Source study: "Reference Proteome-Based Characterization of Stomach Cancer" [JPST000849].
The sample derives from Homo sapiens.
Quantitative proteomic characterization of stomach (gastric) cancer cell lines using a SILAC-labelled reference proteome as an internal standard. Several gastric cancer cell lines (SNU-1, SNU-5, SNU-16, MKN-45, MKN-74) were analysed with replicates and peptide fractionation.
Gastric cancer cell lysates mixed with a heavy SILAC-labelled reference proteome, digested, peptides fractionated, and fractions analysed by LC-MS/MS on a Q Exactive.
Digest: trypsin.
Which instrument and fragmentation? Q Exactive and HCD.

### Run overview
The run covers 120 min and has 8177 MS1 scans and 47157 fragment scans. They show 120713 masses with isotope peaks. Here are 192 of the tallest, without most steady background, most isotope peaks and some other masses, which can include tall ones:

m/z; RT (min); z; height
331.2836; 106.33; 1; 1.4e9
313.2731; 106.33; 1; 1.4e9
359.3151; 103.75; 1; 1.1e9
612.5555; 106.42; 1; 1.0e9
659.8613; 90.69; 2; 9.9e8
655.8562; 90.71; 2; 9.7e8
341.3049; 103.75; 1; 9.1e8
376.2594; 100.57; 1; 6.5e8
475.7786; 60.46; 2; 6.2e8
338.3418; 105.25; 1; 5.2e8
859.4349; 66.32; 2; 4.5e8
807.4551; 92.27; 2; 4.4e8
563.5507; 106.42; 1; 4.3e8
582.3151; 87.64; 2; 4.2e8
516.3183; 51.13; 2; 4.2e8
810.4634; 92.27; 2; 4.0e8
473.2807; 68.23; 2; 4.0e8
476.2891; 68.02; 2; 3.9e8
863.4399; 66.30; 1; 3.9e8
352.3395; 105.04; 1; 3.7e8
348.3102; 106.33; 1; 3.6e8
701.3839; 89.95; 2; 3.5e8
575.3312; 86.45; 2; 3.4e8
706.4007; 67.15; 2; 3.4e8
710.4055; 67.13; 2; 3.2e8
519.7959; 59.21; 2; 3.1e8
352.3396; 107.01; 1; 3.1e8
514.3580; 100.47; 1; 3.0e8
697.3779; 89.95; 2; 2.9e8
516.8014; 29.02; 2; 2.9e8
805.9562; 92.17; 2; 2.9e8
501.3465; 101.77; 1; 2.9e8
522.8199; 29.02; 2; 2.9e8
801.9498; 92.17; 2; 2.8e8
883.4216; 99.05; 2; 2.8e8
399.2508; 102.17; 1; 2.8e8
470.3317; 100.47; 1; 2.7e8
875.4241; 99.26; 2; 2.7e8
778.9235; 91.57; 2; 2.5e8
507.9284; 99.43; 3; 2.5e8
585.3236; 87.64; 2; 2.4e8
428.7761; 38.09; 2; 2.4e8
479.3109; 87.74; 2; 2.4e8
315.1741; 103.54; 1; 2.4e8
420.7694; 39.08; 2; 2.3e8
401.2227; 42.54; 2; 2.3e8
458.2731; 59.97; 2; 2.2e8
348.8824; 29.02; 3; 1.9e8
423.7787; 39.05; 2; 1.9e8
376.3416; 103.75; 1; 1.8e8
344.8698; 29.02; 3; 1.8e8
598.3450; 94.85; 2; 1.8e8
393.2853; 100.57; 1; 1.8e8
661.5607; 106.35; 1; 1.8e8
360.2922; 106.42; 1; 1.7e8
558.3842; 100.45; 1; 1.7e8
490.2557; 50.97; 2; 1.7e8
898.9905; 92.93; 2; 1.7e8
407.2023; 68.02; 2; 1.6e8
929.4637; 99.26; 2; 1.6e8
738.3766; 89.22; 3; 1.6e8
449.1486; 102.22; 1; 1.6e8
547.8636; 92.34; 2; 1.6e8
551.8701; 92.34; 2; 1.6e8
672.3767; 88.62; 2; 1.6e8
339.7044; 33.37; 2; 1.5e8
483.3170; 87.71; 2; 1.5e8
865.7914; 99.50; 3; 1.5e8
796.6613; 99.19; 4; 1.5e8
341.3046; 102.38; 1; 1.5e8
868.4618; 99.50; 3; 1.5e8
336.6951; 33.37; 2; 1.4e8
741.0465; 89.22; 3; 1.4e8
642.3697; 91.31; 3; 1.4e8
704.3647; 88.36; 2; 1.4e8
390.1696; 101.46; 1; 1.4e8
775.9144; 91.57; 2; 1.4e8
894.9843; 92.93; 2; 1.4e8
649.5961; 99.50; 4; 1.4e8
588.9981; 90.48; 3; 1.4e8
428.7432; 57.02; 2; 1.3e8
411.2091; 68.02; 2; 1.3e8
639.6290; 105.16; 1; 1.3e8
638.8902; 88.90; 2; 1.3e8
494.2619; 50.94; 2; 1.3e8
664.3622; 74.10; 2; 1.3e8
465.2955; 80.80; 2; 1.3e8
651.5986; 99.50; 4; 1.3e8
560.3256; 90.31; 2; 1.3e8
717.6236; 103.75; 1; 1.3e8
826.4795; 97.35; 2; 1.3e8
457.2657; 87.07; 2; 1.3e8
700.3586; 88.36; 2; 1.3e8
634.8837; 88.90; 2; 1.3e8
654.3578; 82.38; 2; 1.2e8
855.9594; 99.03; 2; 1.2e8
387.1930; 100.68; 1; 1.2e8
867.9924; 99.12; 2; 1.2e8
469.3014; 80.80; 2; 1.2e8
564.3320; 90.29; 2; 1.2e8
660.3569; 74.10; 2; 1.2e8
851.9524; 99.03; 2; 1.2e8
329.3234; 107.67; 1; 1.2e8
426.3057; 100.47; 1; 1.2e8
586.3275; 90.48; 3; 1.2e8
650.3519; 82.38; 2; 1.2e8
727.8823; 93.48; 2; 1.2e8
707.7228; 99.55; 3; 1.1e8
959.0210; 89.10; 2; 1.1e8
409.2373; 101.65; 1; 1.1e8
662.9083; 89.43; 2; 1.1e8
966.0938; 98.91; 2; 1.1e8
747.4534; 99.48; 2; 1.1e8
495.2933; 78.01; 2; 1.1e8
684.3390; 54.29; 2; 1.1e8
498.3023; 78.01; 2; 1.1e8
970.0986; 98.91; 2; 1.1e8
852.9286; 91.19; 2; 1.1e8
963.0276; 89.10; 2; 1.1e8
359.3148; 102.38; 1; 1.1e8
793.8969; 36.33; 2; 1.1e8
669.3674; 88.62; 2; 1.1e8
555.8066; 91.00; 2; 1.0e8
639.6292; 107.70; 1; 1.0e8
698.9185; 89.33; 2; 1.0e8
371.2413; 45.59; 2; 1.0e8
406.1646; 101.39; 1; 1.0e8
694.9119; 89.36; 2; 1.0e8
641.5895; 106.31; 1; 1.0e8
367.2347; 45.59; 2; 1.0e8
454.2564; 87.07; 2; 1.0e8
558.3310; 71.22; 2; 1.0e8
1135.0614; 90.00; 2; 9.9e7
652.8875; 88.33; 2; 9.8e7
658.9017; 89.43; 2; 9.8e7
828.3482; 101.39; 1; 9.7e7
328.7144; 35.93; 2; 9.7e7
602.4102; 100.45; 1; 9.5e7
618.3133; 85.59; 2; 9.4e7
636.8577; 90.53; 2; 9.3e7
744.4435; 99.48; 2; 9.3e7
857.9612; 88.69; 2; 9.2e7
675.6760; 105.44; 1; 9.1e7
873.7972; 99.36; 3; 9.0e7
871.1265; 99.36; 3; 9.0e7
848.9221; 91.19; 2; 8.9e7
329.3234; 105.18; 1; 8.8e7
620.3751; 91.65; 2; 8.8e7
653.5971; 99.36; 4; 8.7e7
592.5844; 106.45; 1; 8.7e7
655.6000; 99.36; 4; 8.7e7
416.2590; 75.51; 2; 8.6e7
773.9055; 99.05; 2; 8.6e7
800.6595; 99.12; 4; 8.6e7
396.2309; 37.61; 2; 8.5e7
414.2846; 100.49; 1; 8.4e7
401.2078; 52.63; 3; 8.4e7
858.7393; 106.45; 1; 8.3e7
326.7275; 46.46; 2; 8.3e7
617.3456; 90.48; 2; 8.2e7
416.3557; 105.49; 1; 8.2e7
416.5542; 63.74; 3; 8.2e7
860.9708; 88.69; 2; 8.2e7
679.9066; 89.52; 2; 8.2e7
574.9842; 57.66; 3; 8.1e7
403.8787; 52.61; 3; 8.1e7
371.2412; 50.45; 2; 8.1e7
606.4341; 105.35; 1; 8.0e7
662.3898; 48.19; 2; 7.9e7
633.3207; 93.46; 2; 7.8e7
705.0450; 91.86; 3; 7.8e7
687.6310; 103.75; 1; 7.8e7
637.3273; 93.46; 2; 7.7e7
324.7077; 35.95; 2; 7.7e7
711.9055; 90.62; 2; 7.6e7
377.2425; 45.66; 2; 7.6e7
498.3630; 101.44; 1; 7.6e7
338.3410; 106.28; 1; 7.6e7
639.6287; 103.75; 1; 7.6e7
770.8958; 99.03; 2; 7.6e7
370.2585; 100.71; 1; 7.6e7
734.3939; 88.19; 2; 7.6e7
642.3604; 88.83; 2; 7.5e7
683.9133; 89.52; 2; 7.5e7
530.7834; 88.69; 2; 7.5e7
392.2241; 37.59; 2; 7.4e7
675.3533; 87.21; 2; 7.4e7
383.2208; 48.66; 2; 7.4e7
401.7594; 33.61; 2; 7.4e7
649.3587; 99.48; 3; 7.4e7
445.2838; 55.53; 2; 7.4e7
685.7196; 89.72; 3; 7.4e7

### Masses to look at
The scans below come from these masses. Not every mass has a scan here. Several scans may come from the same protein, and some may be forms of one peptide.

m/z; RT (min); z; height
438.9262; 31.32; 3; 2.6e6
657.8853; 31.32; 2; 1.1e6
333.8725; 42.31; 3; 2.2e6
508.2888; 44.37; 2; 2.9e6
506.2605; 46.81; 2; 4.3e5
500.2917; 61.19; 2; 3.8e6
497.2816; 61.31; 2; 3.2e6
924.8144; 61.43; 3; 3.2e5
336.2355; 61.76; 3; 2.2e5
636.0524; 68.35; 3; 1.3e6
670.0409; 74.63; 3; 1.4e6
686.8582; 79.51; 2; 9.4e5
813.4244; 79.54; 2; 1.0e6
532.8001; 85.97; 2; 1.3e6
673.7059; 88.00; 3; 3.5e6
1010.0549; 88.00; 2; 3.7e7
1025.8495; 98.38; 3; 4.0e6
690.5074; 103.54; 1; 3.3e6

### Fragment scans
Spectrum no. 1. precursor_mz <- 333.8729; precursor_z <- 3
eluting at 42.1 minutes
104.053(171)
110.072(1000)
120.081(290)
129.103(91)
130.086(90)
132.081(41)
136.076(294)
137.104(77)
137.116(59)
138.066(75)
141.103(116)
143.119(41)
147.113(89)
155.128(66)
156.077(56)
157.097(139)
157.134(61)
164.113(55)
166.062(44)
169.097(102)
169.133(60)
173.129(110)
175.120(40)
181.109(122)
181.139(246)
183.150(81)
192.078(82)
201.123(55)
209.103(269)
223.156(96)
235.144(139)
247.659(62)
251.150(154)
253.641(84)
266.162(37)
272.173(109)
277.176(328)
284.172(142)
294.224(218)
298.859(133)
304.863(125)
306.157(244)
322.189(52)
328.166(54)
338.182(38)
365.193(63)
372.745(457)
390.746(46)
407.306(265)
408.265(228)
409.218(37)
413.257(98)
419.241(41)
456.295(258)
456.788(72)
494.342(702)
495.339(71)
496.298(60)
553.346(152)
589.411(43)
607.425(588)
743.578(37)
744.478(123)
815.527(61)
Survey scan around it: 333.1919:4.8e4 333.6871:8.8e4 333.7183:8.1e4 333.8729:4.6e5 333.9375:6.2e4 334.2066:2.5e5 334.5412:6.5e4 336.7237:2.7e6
Peak assignments:
- y1, 181.139
- y2, 294.224
- y3, 407.306
- y4, 494.342
- y5, 607.425
- y6, 744.478
- y6++, 372.745
- y7, 815.527
- y7++, 408.265
- y8++, 456.788
- y8+++, 304.863
- b5++, 253.641
- y1-NH3, 164.113
- y5-H2O, 589.411
- a2, 157.097
- PA-CO internal, 141.103
- PA internal, 169.097
- LS-CO internal, 173.129
- AH-CO internal, 181.109
- LS internal, 201.123
- AH internal, 209.103
- HL-CO internal, 223.156
- HL internal, 251.150
- PAH internal, 306.157
- AHL internal, 322.189
- HLS internal, 338.182
- AHLS internal, 409.218
- PAHL internal, 419.241
- H immonium, 110.072
Assignment: SPAHLSLIR(+6.02) 99%

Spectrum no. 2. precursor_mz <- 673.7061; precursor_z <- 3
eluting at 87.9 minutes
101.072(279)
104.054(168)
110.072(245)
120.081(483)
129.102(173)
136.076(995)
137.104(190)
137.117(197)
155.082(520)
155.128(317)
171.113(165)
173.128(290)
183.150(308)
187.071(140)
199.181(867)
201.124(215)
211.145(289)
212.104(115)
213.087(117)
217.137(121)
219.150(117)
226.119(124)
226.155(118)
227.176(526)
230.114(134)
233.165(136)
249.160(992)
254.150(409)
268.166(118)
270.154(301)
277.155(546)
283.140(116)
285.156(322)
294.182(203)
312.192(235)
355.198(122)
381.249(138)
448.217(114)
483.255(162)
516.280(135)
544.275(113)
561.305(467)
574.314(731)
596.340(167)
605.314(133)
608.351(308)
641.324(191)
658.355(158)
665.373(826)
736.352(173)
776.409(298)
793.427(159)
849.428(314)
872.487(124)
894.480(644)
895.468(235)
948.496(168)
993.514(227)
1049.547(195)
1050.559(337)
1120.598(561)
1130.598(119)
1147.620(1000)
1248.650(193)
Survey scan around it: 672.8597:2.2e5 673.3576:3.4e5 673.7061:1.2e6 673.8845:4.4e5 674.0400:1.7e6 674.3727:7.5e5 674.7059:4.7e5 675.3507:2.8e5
Peak assignments:
- y1, 155.128
- y2, 270.154
- y5, 608.351
- y6, 665.373
- y7, 793.427
- y8, 894.480
- y10, 1050.559
- y11, 1147.620
- y11++, 574.314
- b2, 277.155
- b5, 561.305
- b6, 658.355
- b8, 872.487
- y1-H2O, 137.117
- y7-NH3, 776.409
- y11-NH3, 1130.598
- b5-NH3, 544.275
- b6-NH3, 641.324
- a2, 249.160
- PG internal, 155.082
- LG internal, 171.113
- VT-CO internal, 173.128
- PL-CO internal, 183.150
- IL-CO internal, 199.181
- VT internal, 201.124
- PL internal, 211.145
- NP internal, 212.104
- PQ internal, 226.119
- IL internal, 227.176
- TQ internal, 230.114
- PGV internal, 254.150
- QGP internal, 283.140
- LGN internal, 285.156
- PLT-H2O internal, 294.182
- PLT internal, 312.192
- TPGV internal, 355.198
- PGVTQ internal, 483.255
- Q immonium, 101.072
- Y immonium, 136.076
Assignment: YILGNPLTPGVTQGPQIDK(+8.01) 99%

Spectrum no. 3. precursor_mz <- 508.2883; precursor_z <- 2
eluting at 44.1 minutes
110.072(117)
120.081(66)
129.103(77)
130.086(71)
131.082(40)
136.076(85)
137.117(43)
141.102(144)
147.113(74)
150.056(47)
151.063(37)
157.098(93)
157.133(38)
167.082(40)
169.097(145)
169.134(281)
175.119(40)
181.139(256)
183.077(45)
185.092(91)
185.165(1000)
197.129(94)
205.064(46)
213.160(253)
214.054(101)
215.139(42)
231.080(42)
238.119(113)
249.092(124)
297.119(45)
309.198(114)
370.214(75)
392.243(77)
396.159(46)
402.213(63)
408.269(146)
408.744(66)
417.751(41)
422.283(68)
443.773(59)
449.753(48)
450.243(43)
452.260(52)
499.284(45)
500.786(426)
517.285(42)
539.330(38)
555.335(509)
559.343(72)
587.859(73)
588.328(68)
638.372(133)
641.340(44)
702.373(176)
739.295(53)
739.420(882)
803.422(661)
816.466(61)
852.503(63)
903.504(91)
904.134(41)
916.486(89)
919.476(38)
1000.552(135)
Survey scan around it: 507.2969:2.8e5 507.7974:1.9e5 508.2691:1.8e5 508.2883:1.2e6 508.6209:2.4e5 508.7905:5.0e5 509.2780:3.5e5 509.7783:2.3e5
Peak assignments:
- y1, 181.139
- y2, 309.198
- y3, 408.269
- y4, 555.335
- y5, 702.373
- y6, 803.422
- y6++, 402.213
- b2, 213.160
- y5-CH4SO, 638.372
- y6-CH4SO, 739.420
- y6-CH4SO++, 370.214
- y7-CH4SO, 852.503
- y7-H2O++, 449.753
- y7-NH3++, 450.243
- a2, 185.165
- parent-H2O++, 499.284
- IT-H2O internal, 197.129
- IT internal, 215.139
- TM(+15.99)-H2O internal, 231.080
- TM(+15.99) internal, 249.092
- TM(+15.99)F internal, 396.159
- F immonium, 120.081
Assignment: VITM(+15.99)FVQR(+6.02) 99%

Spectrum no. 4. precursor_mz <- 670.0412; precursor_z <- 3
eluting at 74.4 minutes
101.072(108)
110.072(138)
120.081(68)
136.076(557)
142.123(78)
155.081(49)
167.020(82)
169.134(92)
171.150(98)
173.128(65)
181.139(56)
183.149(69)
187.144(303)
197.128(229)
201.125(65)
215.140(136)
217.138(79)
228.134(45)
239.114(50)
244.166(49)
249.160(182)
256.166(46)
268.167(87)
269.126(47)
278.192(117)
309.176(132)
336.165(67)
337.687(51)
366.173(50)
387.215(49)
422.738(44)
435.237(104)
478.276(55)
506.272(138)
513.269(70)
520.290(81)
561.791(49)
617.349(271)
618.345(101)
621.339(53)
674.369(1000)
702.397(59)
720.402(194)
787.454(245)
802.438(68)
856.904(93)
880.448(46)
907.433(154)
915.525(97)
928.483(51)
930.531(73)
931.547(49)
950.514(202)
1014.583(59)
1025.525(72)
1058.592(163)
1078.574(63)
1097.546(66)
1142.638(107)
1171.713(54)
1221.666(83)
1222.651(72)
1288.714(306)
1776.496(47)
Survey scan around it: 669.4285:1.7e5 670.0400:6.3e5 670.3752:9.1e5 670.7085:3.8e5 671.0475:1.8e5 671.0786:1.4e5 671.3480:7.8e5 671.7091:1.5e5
Peak assignments:
- y1, 181.139
- y2, 278.192
- y4, 520.290
- y5, 617.349
- y5++, 309.176
- y6, 674.369
- y6++, 337.687
- y7, 787.454
- y8, 950.514
- y9, 1078.574
- y11, 1288.714
- b2, 215.140
- b6, 621.339
- b7, 720.402
- b9, 930.531
- b10, 1058.592
- b11, 1221.666
- b2-H2O, 197.128
- b3-H2O, 268.167
- b7-H2O, 702.397
- a2, 187.144
- GP internal, 155.081
- TH internal, 239.114
- GPN internal, 269.126
- PTH internal, 336.165
- PTHV internal, 435.237
- Q immonium, 101.072
- H immonium, 110.072
- Y immonium, 136.076
Assignment: ITAPTHVPLQYIGPNQPR(+6.02) 99%

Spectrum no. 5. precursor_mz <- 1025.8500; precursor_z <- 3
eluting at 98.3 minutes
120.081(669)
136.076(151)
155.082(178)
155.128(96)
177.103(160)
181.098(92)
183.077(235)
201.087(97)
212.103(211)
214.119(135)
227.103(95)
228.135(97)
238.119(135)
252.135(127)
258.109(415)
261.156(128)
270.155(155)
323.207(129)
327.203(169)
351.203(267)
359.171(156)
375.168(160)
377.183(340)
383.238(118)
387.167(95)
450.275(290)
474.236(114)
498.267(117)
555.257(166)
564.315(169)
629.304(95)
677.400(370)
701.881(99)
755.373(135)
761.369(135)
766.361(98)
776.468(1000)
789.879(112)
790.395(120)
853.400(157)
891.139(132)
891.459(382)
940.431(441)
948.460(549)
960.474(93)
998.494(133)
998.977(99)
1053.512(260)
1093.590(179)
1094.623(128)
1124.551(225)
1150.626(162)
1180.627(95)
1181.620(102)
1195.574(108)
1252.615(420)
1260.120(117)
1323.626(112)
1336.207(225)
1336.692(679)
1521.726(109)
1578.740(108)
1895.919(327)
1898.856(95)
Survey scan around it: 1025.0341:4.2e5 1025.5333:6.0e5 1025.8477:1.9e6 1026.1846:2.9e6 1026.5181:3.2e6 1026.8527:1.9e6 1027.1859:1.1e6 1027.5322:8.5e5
Peak assignments:
- y1, 155.128
- y2, 270.155
- y3, 383.238
- y4, 498.267
- y5, 629.304
- y6, 766.361
- y7, 853.400
- y8, 940.431
- y9, 1053.512
- y10, 1124.551
- y11, 1195.574
- y12, 1252.615
- y13, 1323.626
- y15, 1521.726
- y15++, 761.369
- y16, 1578.740
- y16++, 789.879
- y19, 1895.919
- y19++, 948.460
- y27++, 1336.207
- b2, 201.087
- b3, 258.109
- b8, 755.373
- b12, 1180.627
- y6-NH3++, 375.168
- b2-H2O, 183.077
- b4-H2O, 387.167
- PG internal, 155.082
- VN internal, 214.119
- NI internal, 228.135
- PPG internal, 252.135
- VNI internal, 327.203
- PPGV internal, 351.203
- PPGVVN internal, 564.315
- F immonium, 120.081
- Y immonium, 136.076
- b12 isotope, 1181.620
Assignment: EAGFPPGVVNIVPGYGPTAGAAISSHMDIDK(+8.01) 99%

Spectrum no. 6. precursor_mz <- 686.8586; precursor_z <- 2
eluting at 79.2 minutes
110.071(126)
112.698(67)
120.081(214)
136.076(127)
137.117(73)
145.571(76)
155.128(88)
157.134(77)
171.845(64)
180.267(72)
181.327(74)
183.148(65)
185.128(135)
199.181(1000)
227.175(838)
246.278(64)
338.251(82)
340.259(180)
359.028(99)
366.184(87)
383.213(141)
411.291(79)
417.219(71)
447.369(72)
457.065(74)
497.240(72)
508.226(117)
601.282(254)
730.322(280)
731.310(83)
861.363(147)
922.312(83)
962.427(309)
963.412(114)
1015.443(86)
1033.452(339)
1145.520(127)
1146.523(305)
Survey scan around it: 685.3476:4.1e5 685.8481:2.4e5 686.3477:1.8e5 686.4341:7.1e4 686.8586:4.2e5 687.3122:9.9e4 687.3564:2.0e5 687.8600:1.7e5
Peak assignments:
- y1, 155.128
- y4, 383.213
- y6, 601.282
- y7, 730.322
- y8, 861.363
- y9, 962.427
- y10, 1033.452
- y11, 1146.523
- b2, 227.175
- b3, 340.259
- b4, 411.291
- y1-H2O, 137.117
- y4-NH3, 366.184
- y10-H2O, 1015.443
- y10-H2O++, 508.226
- a2, 199.181
- LA-CO internal, 157.134
- LA internal, 185.128
- LATM internal, 417.219
Assignment: LLLATMESMNGGK(+8.01) 99%

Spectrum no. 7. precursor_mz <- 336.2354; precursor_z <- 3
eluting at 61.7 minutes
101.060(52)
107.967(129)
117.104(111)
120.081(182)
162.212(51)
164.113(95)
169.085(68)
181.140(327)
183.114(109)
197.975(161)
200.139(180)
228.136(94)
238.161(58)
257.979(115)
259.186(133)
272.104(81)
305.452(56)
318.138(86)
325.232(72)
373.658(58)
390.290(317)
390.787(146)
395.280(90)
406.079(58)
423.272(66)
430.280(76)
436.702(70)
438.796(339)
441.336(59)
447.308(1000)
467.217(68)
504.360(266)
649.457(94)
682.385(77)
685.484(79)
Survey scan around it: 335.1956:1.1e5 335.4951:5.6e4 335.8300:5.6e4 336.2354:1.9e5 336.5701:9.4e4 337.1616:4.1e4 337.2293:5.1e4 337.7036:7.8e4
Peak assignments:
- y1, 181.140
- y4, 504.360
- y6++, 390.290
- y7++, 447.308
- b2, 228.136
- y1-NH3, 164.113
- y5-NH3, 649.457
- y5-NH3++, 325.232
- y7-NH3++, 438.796
- a2, 200.139
Assignment: LNIR(+6.02)PLLR(+6.02) 95%

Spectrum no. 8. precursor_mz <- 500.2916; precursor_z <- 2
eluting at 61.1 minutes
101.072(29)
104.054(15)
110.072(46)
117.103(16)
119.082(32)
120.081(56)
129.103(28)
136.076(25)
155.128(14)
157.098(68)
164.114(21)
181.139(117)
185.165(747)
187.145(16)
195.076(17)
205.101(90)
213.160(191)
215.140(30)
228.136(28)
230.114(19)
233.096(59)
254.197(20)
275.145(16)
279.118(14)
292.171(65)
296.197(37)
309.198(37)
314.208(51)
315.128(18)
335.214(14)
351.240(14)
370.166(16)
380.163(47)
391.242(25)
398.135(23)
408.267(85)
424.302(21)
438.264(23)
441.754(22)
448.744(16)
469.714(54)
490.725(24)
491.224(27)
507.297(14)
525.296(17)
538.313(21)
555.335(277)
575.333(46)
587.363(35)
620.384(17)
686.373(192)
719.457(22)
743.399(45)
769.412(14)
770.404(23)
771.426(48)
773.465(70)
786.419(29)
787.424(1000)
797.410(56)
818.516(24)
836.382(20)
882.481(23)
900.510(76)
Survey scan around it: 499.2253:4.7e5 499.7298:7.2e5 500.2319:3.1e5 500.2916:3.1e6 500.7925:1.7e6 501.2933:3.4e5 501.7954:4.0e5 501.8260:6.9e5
Relative to scan 3, the neutral mass is about 15.99 Da lighter. The peaks in common include that scan's b2, y1, y2, y3 and y4. Moved by the same mass: that scan's y5 to 686.373, y6 to 787.424.
Peak assignments:
- y1, 181.139
- y2, 309.198
- y3, 408.267
- y4, 555.335
- y5, 686.373
- y6, 787.424
- y7, 900.510
- b2, 213.160
- b3, 314.208
- y1-NH3, 164.114
- y2-NH3, 292.171
- y3-NH3, 391.242
- y4-NH3, 538.313
- y6-H2O, 769.412
- y6-NH3, 770.404
- y7-H2O++, 441.754
- b3-H2O, 296.197
- a2, 185.165
- IT-CO internal, 187.145
- TM-CO internal, 205.101
- IT internal, 215.140
- VQ internal, 228.136
- TM internal, 233.096
- MF internal, 279.118
- TMF internal, 380.163
- Q immonium, 101.072
- M immonium, 104.054
- F immonium, 120.081
Assignment: VITMFVQR(+6.02) 99%

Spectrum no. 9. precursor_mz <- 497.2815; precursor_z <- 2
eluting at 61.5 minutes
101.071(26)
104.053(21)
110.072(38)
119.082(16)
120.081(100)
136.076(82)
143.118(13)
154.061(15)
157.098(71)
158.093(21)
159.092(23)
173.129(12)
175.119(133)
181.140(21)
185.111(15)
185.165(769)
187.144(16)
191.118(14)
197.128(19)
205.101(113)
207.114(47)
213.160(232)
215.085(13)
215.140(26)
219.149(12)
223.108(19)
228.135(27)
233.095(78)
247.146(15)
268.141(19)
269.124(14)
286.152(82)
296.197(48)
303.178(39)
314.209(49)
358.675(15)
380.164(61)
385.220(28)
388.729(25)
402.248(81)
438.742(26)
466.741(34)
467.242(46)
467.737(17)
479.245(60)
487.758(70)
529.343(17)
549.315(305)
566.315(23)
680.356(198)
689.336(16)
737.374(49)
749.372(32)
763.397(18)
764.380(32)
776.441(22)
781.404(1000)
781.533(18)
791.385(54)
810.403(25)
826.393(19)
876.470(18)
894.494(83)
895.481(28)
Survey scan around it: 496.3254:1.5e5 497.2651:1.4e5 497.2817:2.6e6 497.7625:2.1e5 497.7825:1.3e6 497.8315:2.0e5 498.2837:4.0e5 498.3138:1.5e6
Compared with scan 8, this peptide measures about 6.02 Da lighter. Shared peaks include that scan's b2 and b3. Shifted by that mass: scan 8's y1 to 175.119, y2 to 303.178, y3 to 402.248, y4 to 549.315, y5 to 680.356.
Peak assignments:
- y1, 175.119
- y2, 303.178
- y3, 402.248
- y4, 549.315
- y5, 680.356
- y6, 781.404
- y7, 894.494
- b2, 213.160
- b3, 314.209
- y1-NH3, 158.093
- y2-NH3, 286.152
- y3-NH3, 385.220
- y6-H2O, 763.397
- y6-NH3, 764.380
- y7-H2O, 876.470
- y7-H2O++, 438.742
- b3-H2O, 296.197
- a2, 185.165
- IT-CO internal, 187.144
- IT-H2O internal, 197.128
- TM-CO internal, 205.101
- TM-H2O internal, 215.085
- IT internal, 215.140
- FV-CO internal, 219.149
- VQ internal, 228.135
- TM internal, 233.095
- FV internal, 247.146
- TMF internal, 380.164
- Q immonium, 101.071
- M immonium, 104.053
- F immonium, 120.081
Assignment: VITMFVQR 99%

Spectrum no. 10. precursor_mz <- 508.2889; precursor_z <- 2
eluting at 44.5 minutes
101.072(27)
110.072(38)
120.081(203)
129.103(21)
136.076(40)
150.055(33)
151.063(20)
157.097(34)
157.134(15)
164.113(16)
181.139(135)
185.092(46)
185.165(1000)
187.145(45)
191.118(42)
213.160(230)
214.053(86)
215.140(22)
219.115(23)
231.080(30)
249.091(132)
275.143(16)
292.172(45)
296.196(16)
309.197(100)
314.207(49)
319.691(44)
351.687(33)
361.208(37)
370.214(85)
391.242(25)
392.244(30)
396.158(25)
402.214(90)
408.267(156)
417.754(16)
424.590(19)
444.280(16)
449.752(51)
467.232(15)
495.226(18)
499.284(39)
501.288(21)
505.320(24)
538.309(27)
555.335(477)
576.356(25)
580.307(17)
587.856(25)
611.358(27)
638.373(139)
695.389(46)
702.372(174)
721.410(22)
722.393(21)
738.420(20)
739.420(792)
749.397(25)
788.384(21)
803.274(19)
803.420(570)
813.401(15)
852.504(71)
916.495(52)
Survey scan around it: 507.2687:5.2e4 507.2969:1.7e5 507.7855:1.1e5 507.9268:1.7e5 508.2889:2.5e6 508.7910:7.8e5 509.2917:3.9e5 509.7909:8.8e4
The same precursor as scan 3 and at about the same time. Shared peaks include scan 3's b2, y1, y2, y3, y4, y5, y6 and y6++.
Peak assignments:
- y1, 181.139
- y2, 309.197
- y3, 408.267
- y4, 555.335
- y5, 702.372
- y5++, 351.687
- y6, 803.420
- y6++, 402.214
- y7, 916.495
- b2, 213.160
- b3, 314.207
- y1-NH3, 164.113
- y2-NH3, 292.172
- y3-NH3, 391.242
- y4-NH3, 538.309
- y5-CH4SO, 638.373
- y5-CH4SO++, 319.691
- y6-CH4SO, 739.420
- y6-CH4SO++, 370.214
- y7-CH4SO, 852.504
- y7-H2O++, 449.752
- b3-H2O, 296.196
- a2, 185.165
- parent-H2O++, 499.284
- IT-CO internal, 187.145
- IT internal, 215.140
- TM(+15.99)-H2O internal, 231.080
- TM(+15.99) internal, 249.091
- TM(+15.99)F internal, 396.158
- TM(+15.99)FV internal, 495.226
- Q immonium, 101.072
- F immonium, 120.081
Assignment: VITM(+15.99)FVQR(+6.02) 99%

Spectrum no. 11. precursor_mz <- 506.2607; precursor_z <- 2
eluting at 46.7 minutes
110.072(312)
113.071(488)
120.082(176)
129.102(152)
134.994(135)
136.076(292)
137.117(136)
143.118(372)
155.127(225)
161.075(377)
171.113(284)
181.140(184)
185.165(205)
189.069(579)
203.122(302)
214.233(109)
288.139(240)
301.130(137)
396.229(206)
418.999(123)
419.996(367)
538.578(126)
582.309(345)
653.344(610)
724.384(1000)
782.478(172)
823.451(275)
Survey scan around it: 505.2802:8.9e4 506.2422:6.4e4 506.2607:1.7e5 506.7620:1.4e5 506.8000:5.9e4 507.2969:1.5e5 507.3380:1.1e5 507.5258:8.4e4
Peak assignments:
- y1, 181.140
- y3, 396.229
- y4, 582.309
- y5, 653.344
- y6, 724.384
- y7, 823.451
- b2, 189.069
- b3, 288.139
- a2, 161.075
- VA-CO internal, 143.118
- VA internal, 171.113
Assignment: GMVAAWSQR(+6.02) 99%

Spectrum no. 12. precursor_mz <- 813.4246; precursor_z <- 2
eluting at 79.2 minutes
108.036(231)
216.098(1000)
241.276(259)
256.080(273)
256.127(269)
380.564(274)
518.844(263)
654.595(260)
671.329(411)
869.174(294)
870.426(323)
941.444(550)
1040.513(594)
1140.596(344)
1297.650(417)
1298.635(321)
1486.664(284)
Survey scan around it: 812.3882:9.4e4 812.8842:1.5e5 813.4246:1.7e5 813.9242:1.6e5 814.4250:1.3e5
Peak assignments:
- y5, 671.329
- y7, 870.426
- y8, 941.444
- y9, 1040.513
- y12, 1297.650
- b2, 216.098
Assignment: TNLSAVVAAQSNWEK(+8.01) 90%

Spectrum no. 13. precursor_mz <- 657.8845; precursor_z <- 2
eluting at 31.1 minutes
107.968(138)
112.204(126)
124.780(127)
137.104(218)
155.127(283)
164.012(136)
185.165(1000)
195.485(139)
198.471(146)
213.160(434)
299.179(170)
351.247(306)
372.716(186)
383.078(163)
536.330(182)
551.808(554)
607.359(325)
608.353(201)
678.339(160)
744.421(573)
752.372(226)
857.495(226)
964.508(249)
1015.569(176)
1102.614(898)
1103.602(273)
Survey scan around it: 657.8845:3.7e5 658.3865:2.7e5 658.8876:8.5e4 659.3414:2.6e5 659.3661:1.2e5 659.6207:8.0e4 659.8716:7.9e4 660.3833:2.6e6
Peak assignments:
- y1, 155.127
- y3, 351.247
- y5, 536.330
- y6, 607.359
- y7, 744.421
- y7++, 372.716
- y8, 857.495
- y10, 1015.569
- y11, 1102.614
- y11++, 551.808
- y12++, 608.353
- b2, 213.160
- b10, 964.508
- a2, 185.165
Assignment: VLSGTIHAGQPVK(+8.01) 99%

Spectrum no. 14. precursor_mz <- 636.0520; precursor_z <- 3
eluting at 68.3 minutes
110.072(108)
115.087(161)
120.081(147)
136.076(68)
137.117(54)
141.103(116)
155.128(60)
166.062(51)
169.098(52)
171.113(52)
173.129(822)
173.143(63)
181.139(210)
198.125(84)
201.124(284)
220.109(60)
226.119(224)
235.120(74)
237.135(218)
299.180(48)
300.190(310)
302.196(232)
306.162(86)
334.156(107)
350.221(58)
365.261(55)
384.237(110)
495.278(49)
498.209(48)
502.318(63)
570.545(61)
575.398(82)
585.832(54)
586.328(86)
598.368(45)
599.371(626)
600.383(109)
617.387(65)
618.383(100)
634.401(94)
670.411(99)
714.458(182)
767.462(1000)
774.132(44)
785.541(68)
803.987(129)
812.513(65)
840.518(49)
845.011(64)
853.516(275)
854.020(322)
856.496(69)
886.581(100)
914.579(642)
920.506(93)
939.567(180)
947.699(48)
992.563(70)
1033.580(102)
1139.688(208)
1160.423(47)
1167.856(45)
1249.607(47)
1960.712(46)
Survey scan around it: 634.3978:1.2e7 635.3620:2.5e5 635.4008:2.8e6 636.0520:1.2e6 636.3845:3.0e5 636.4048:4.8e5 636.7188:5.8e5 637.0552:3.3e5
Peak assignments:
- y1, 181.139
- y3, 365.261
- y4, 502.318
- y5, 599.371
- y6, 670.411
- y7, 767.462
- y7++, 384.237
- y9, 992.563
- y14++, 803.987
- y15++, 853.516
- b2, 201.124
- b3, 300.190
- b5, 575.398
- b7, 785.541
- b8, 914.579
- b10, 1139.688
- y15-NH3++, 845.011
- a2, 173.129
- a8, 886.581
- PA-CO internal, 141.103
- PA internal, 169.098
- PQ-CO internal, 198.125
- PQ internal, 226.119
- PH internal, 235.120
- H immonium, 110.072
- y15++ isotope, 854.020
Assignment: SIVIR(+6.02)PLEPQPAPHLAR(+6.02) 99%

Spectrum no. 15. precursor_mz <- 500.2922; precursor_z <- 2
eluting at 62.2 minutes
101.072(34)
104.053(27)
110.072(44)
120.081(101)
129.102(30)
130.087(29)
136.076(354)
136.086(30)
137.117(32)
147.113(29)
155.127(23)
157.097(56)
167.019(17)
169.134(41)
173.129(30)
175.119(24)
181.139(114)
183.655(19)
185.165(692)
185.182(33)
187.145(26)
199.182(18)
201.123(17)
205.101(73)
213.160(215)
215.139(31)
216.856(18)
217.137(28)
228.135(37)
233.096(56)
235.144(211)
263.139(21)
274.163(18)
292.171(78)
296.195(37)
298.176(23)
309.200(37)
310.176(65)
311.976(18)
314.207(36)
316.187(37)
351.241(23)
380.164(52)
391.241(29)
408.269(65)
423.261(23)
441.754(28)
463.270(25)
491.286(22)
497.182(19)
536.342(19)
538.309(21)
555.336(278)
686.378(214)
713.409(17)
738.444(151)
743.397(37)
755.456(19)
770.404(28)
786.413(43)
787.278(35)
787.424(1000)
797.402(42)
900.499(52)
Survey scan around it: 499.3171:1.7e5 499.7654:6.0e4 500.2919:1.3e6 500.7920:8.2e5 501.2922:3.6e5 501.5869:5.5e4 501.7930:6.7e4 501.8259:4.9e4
Same precursor as scan 8. Recurring here: that scan's b3, y1, y2, y3, y4, y5, y6 and y7.
Peak assignments:
- y1, 181.139
- y2, 309.200
- y3, 408.269
- y4, 555.336
- y5, 686.378
- y6, 787.424
- y7, 900.499
- b2, 213.160
- b3, 314.207
- y2-NH3, 292.171
- y3-NH3, 391.241
- y4-NH3, 538.309
- y6-NH3, 770.404
- y7-H2O++, 441.754
- b3-H2O, 296.195
- a2, 185.165
- parent-H2O++, 491.286
- IT-CO internal, 187.145
- TM-CO internal, 205.101
- IT internal, 215.139
- VQ internal, 228.135
- TM internal, 233.096
- TMF internal, 380.164
- Q immonium, 101.072
- M immonium, 104.053
- F immonium, 120.081
Assignment: VITMFVQR(+6.02) 99%

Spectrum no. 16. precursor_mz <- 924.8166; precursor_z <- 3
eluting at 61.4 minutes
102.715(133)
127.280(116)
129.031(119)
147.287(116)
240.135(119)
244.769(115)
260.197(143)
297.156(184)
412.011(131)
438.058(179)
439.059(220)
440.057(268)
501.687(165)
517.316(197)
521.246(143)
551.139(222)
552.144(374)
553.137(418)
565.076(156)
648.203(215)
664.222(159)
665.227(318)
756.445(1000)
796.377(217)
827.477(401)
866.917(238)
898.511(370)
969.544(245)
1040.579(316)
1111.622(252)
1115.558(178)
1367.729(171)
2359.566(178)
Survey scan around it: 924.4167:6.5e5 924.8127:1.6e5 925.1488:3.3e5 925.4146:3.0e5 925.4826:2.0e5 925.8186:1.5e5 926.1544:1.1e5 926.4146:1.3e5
Peak assignments:
- y5, 517.316
- y8, 756.445
- y9, 827.477
- y10, 898.511
- y11, 969.544
- y12, 1040.579
- y13, 1111.622
- y17, 1367.729
- y26++, 1115.558
- b19++, 866.917
Assignment: FPAQVPSAHQPSASGGAAAAAAAPAAPAAPR(+6.02) 90%

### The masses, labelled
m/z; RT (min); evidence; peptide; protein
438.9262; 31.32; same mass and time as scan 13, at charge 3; VLSGTIHAGQPVK(+8.01); EFTUD2
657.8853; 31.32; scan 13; VLSGTIHAGQPVK(+8.01); EFTUD2
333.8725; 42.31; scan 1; SPAHLSLIR(+6.02); SRP72
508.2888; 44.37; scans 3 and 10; VITM(+15.99)FVQR(+6.02); XRCC5
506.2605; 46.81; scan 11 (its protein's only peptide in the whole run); GMVAAWSQR(+6.02); NQO2 (rests on one peptide)
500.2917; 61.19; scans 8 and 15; VITMFVQR(+6.02); XRCC5
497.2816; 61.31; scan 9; VITMFVQR; XRCC5
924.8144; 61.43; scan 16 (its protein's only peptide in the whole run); FPAQVPSAHQPSASGGAAAAAAAPAAPAAPR(+6.02); ZNRF2 (rests on one peptide)
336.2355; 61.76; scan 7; LNIR(+6.02)PLLR(+6.02); EFTUD2
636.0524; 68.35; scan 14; SIVIR(+6.02)PLEPQPAPHLAR(+6.02); EFTUD2
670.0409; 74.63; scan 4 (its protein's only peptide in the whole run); ITAPTHVPLQYIGPNQPR(+6.02); SARS2 (rests on one peptide)
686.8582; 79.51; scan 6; LLLATMESMNGGK(+8.01); ALDH1A1
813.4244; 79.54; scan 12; TNLSAVVAAQSNWEK(+8.01); SRP72
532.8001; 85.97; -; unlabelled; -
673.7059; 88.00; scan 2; YILGNPLTPGVTQGPQIDK(+8.01); ALDH1A1
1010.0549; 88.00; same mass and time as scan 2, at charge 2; YILGNPLTPGVTQGPQIDK(+8.01); ALDH1A1
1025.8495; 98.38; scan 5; EAGFPPGVVNIVPGYGPTAGAAISSHMDIDK(+8.01); ALDH1A1
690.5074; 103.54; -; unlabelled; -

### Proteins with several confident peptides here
- Scans 1 and 12: 2 peptides of Signal recognition particle subunit SRP72 (SRP72, O76094). These scans cover residues 149-163 and 443-451 of its 671 residues.
- Scans 2, 5 and 6: 3 peptides of Aldehyde dehydrogenase 1A1 (ALDH1A1, P00352). These scans cover residues 101-113, 211-241 and 330-348 of its 501 residues.
- Scans 7, 13 and 14: 3 peptides of 116 kDa U5 small nuclear ribonucleoprotein component (EFTUD2, Q15029). These scans cover residues 410-417, 496-508 and 915-931 of its 972 residues.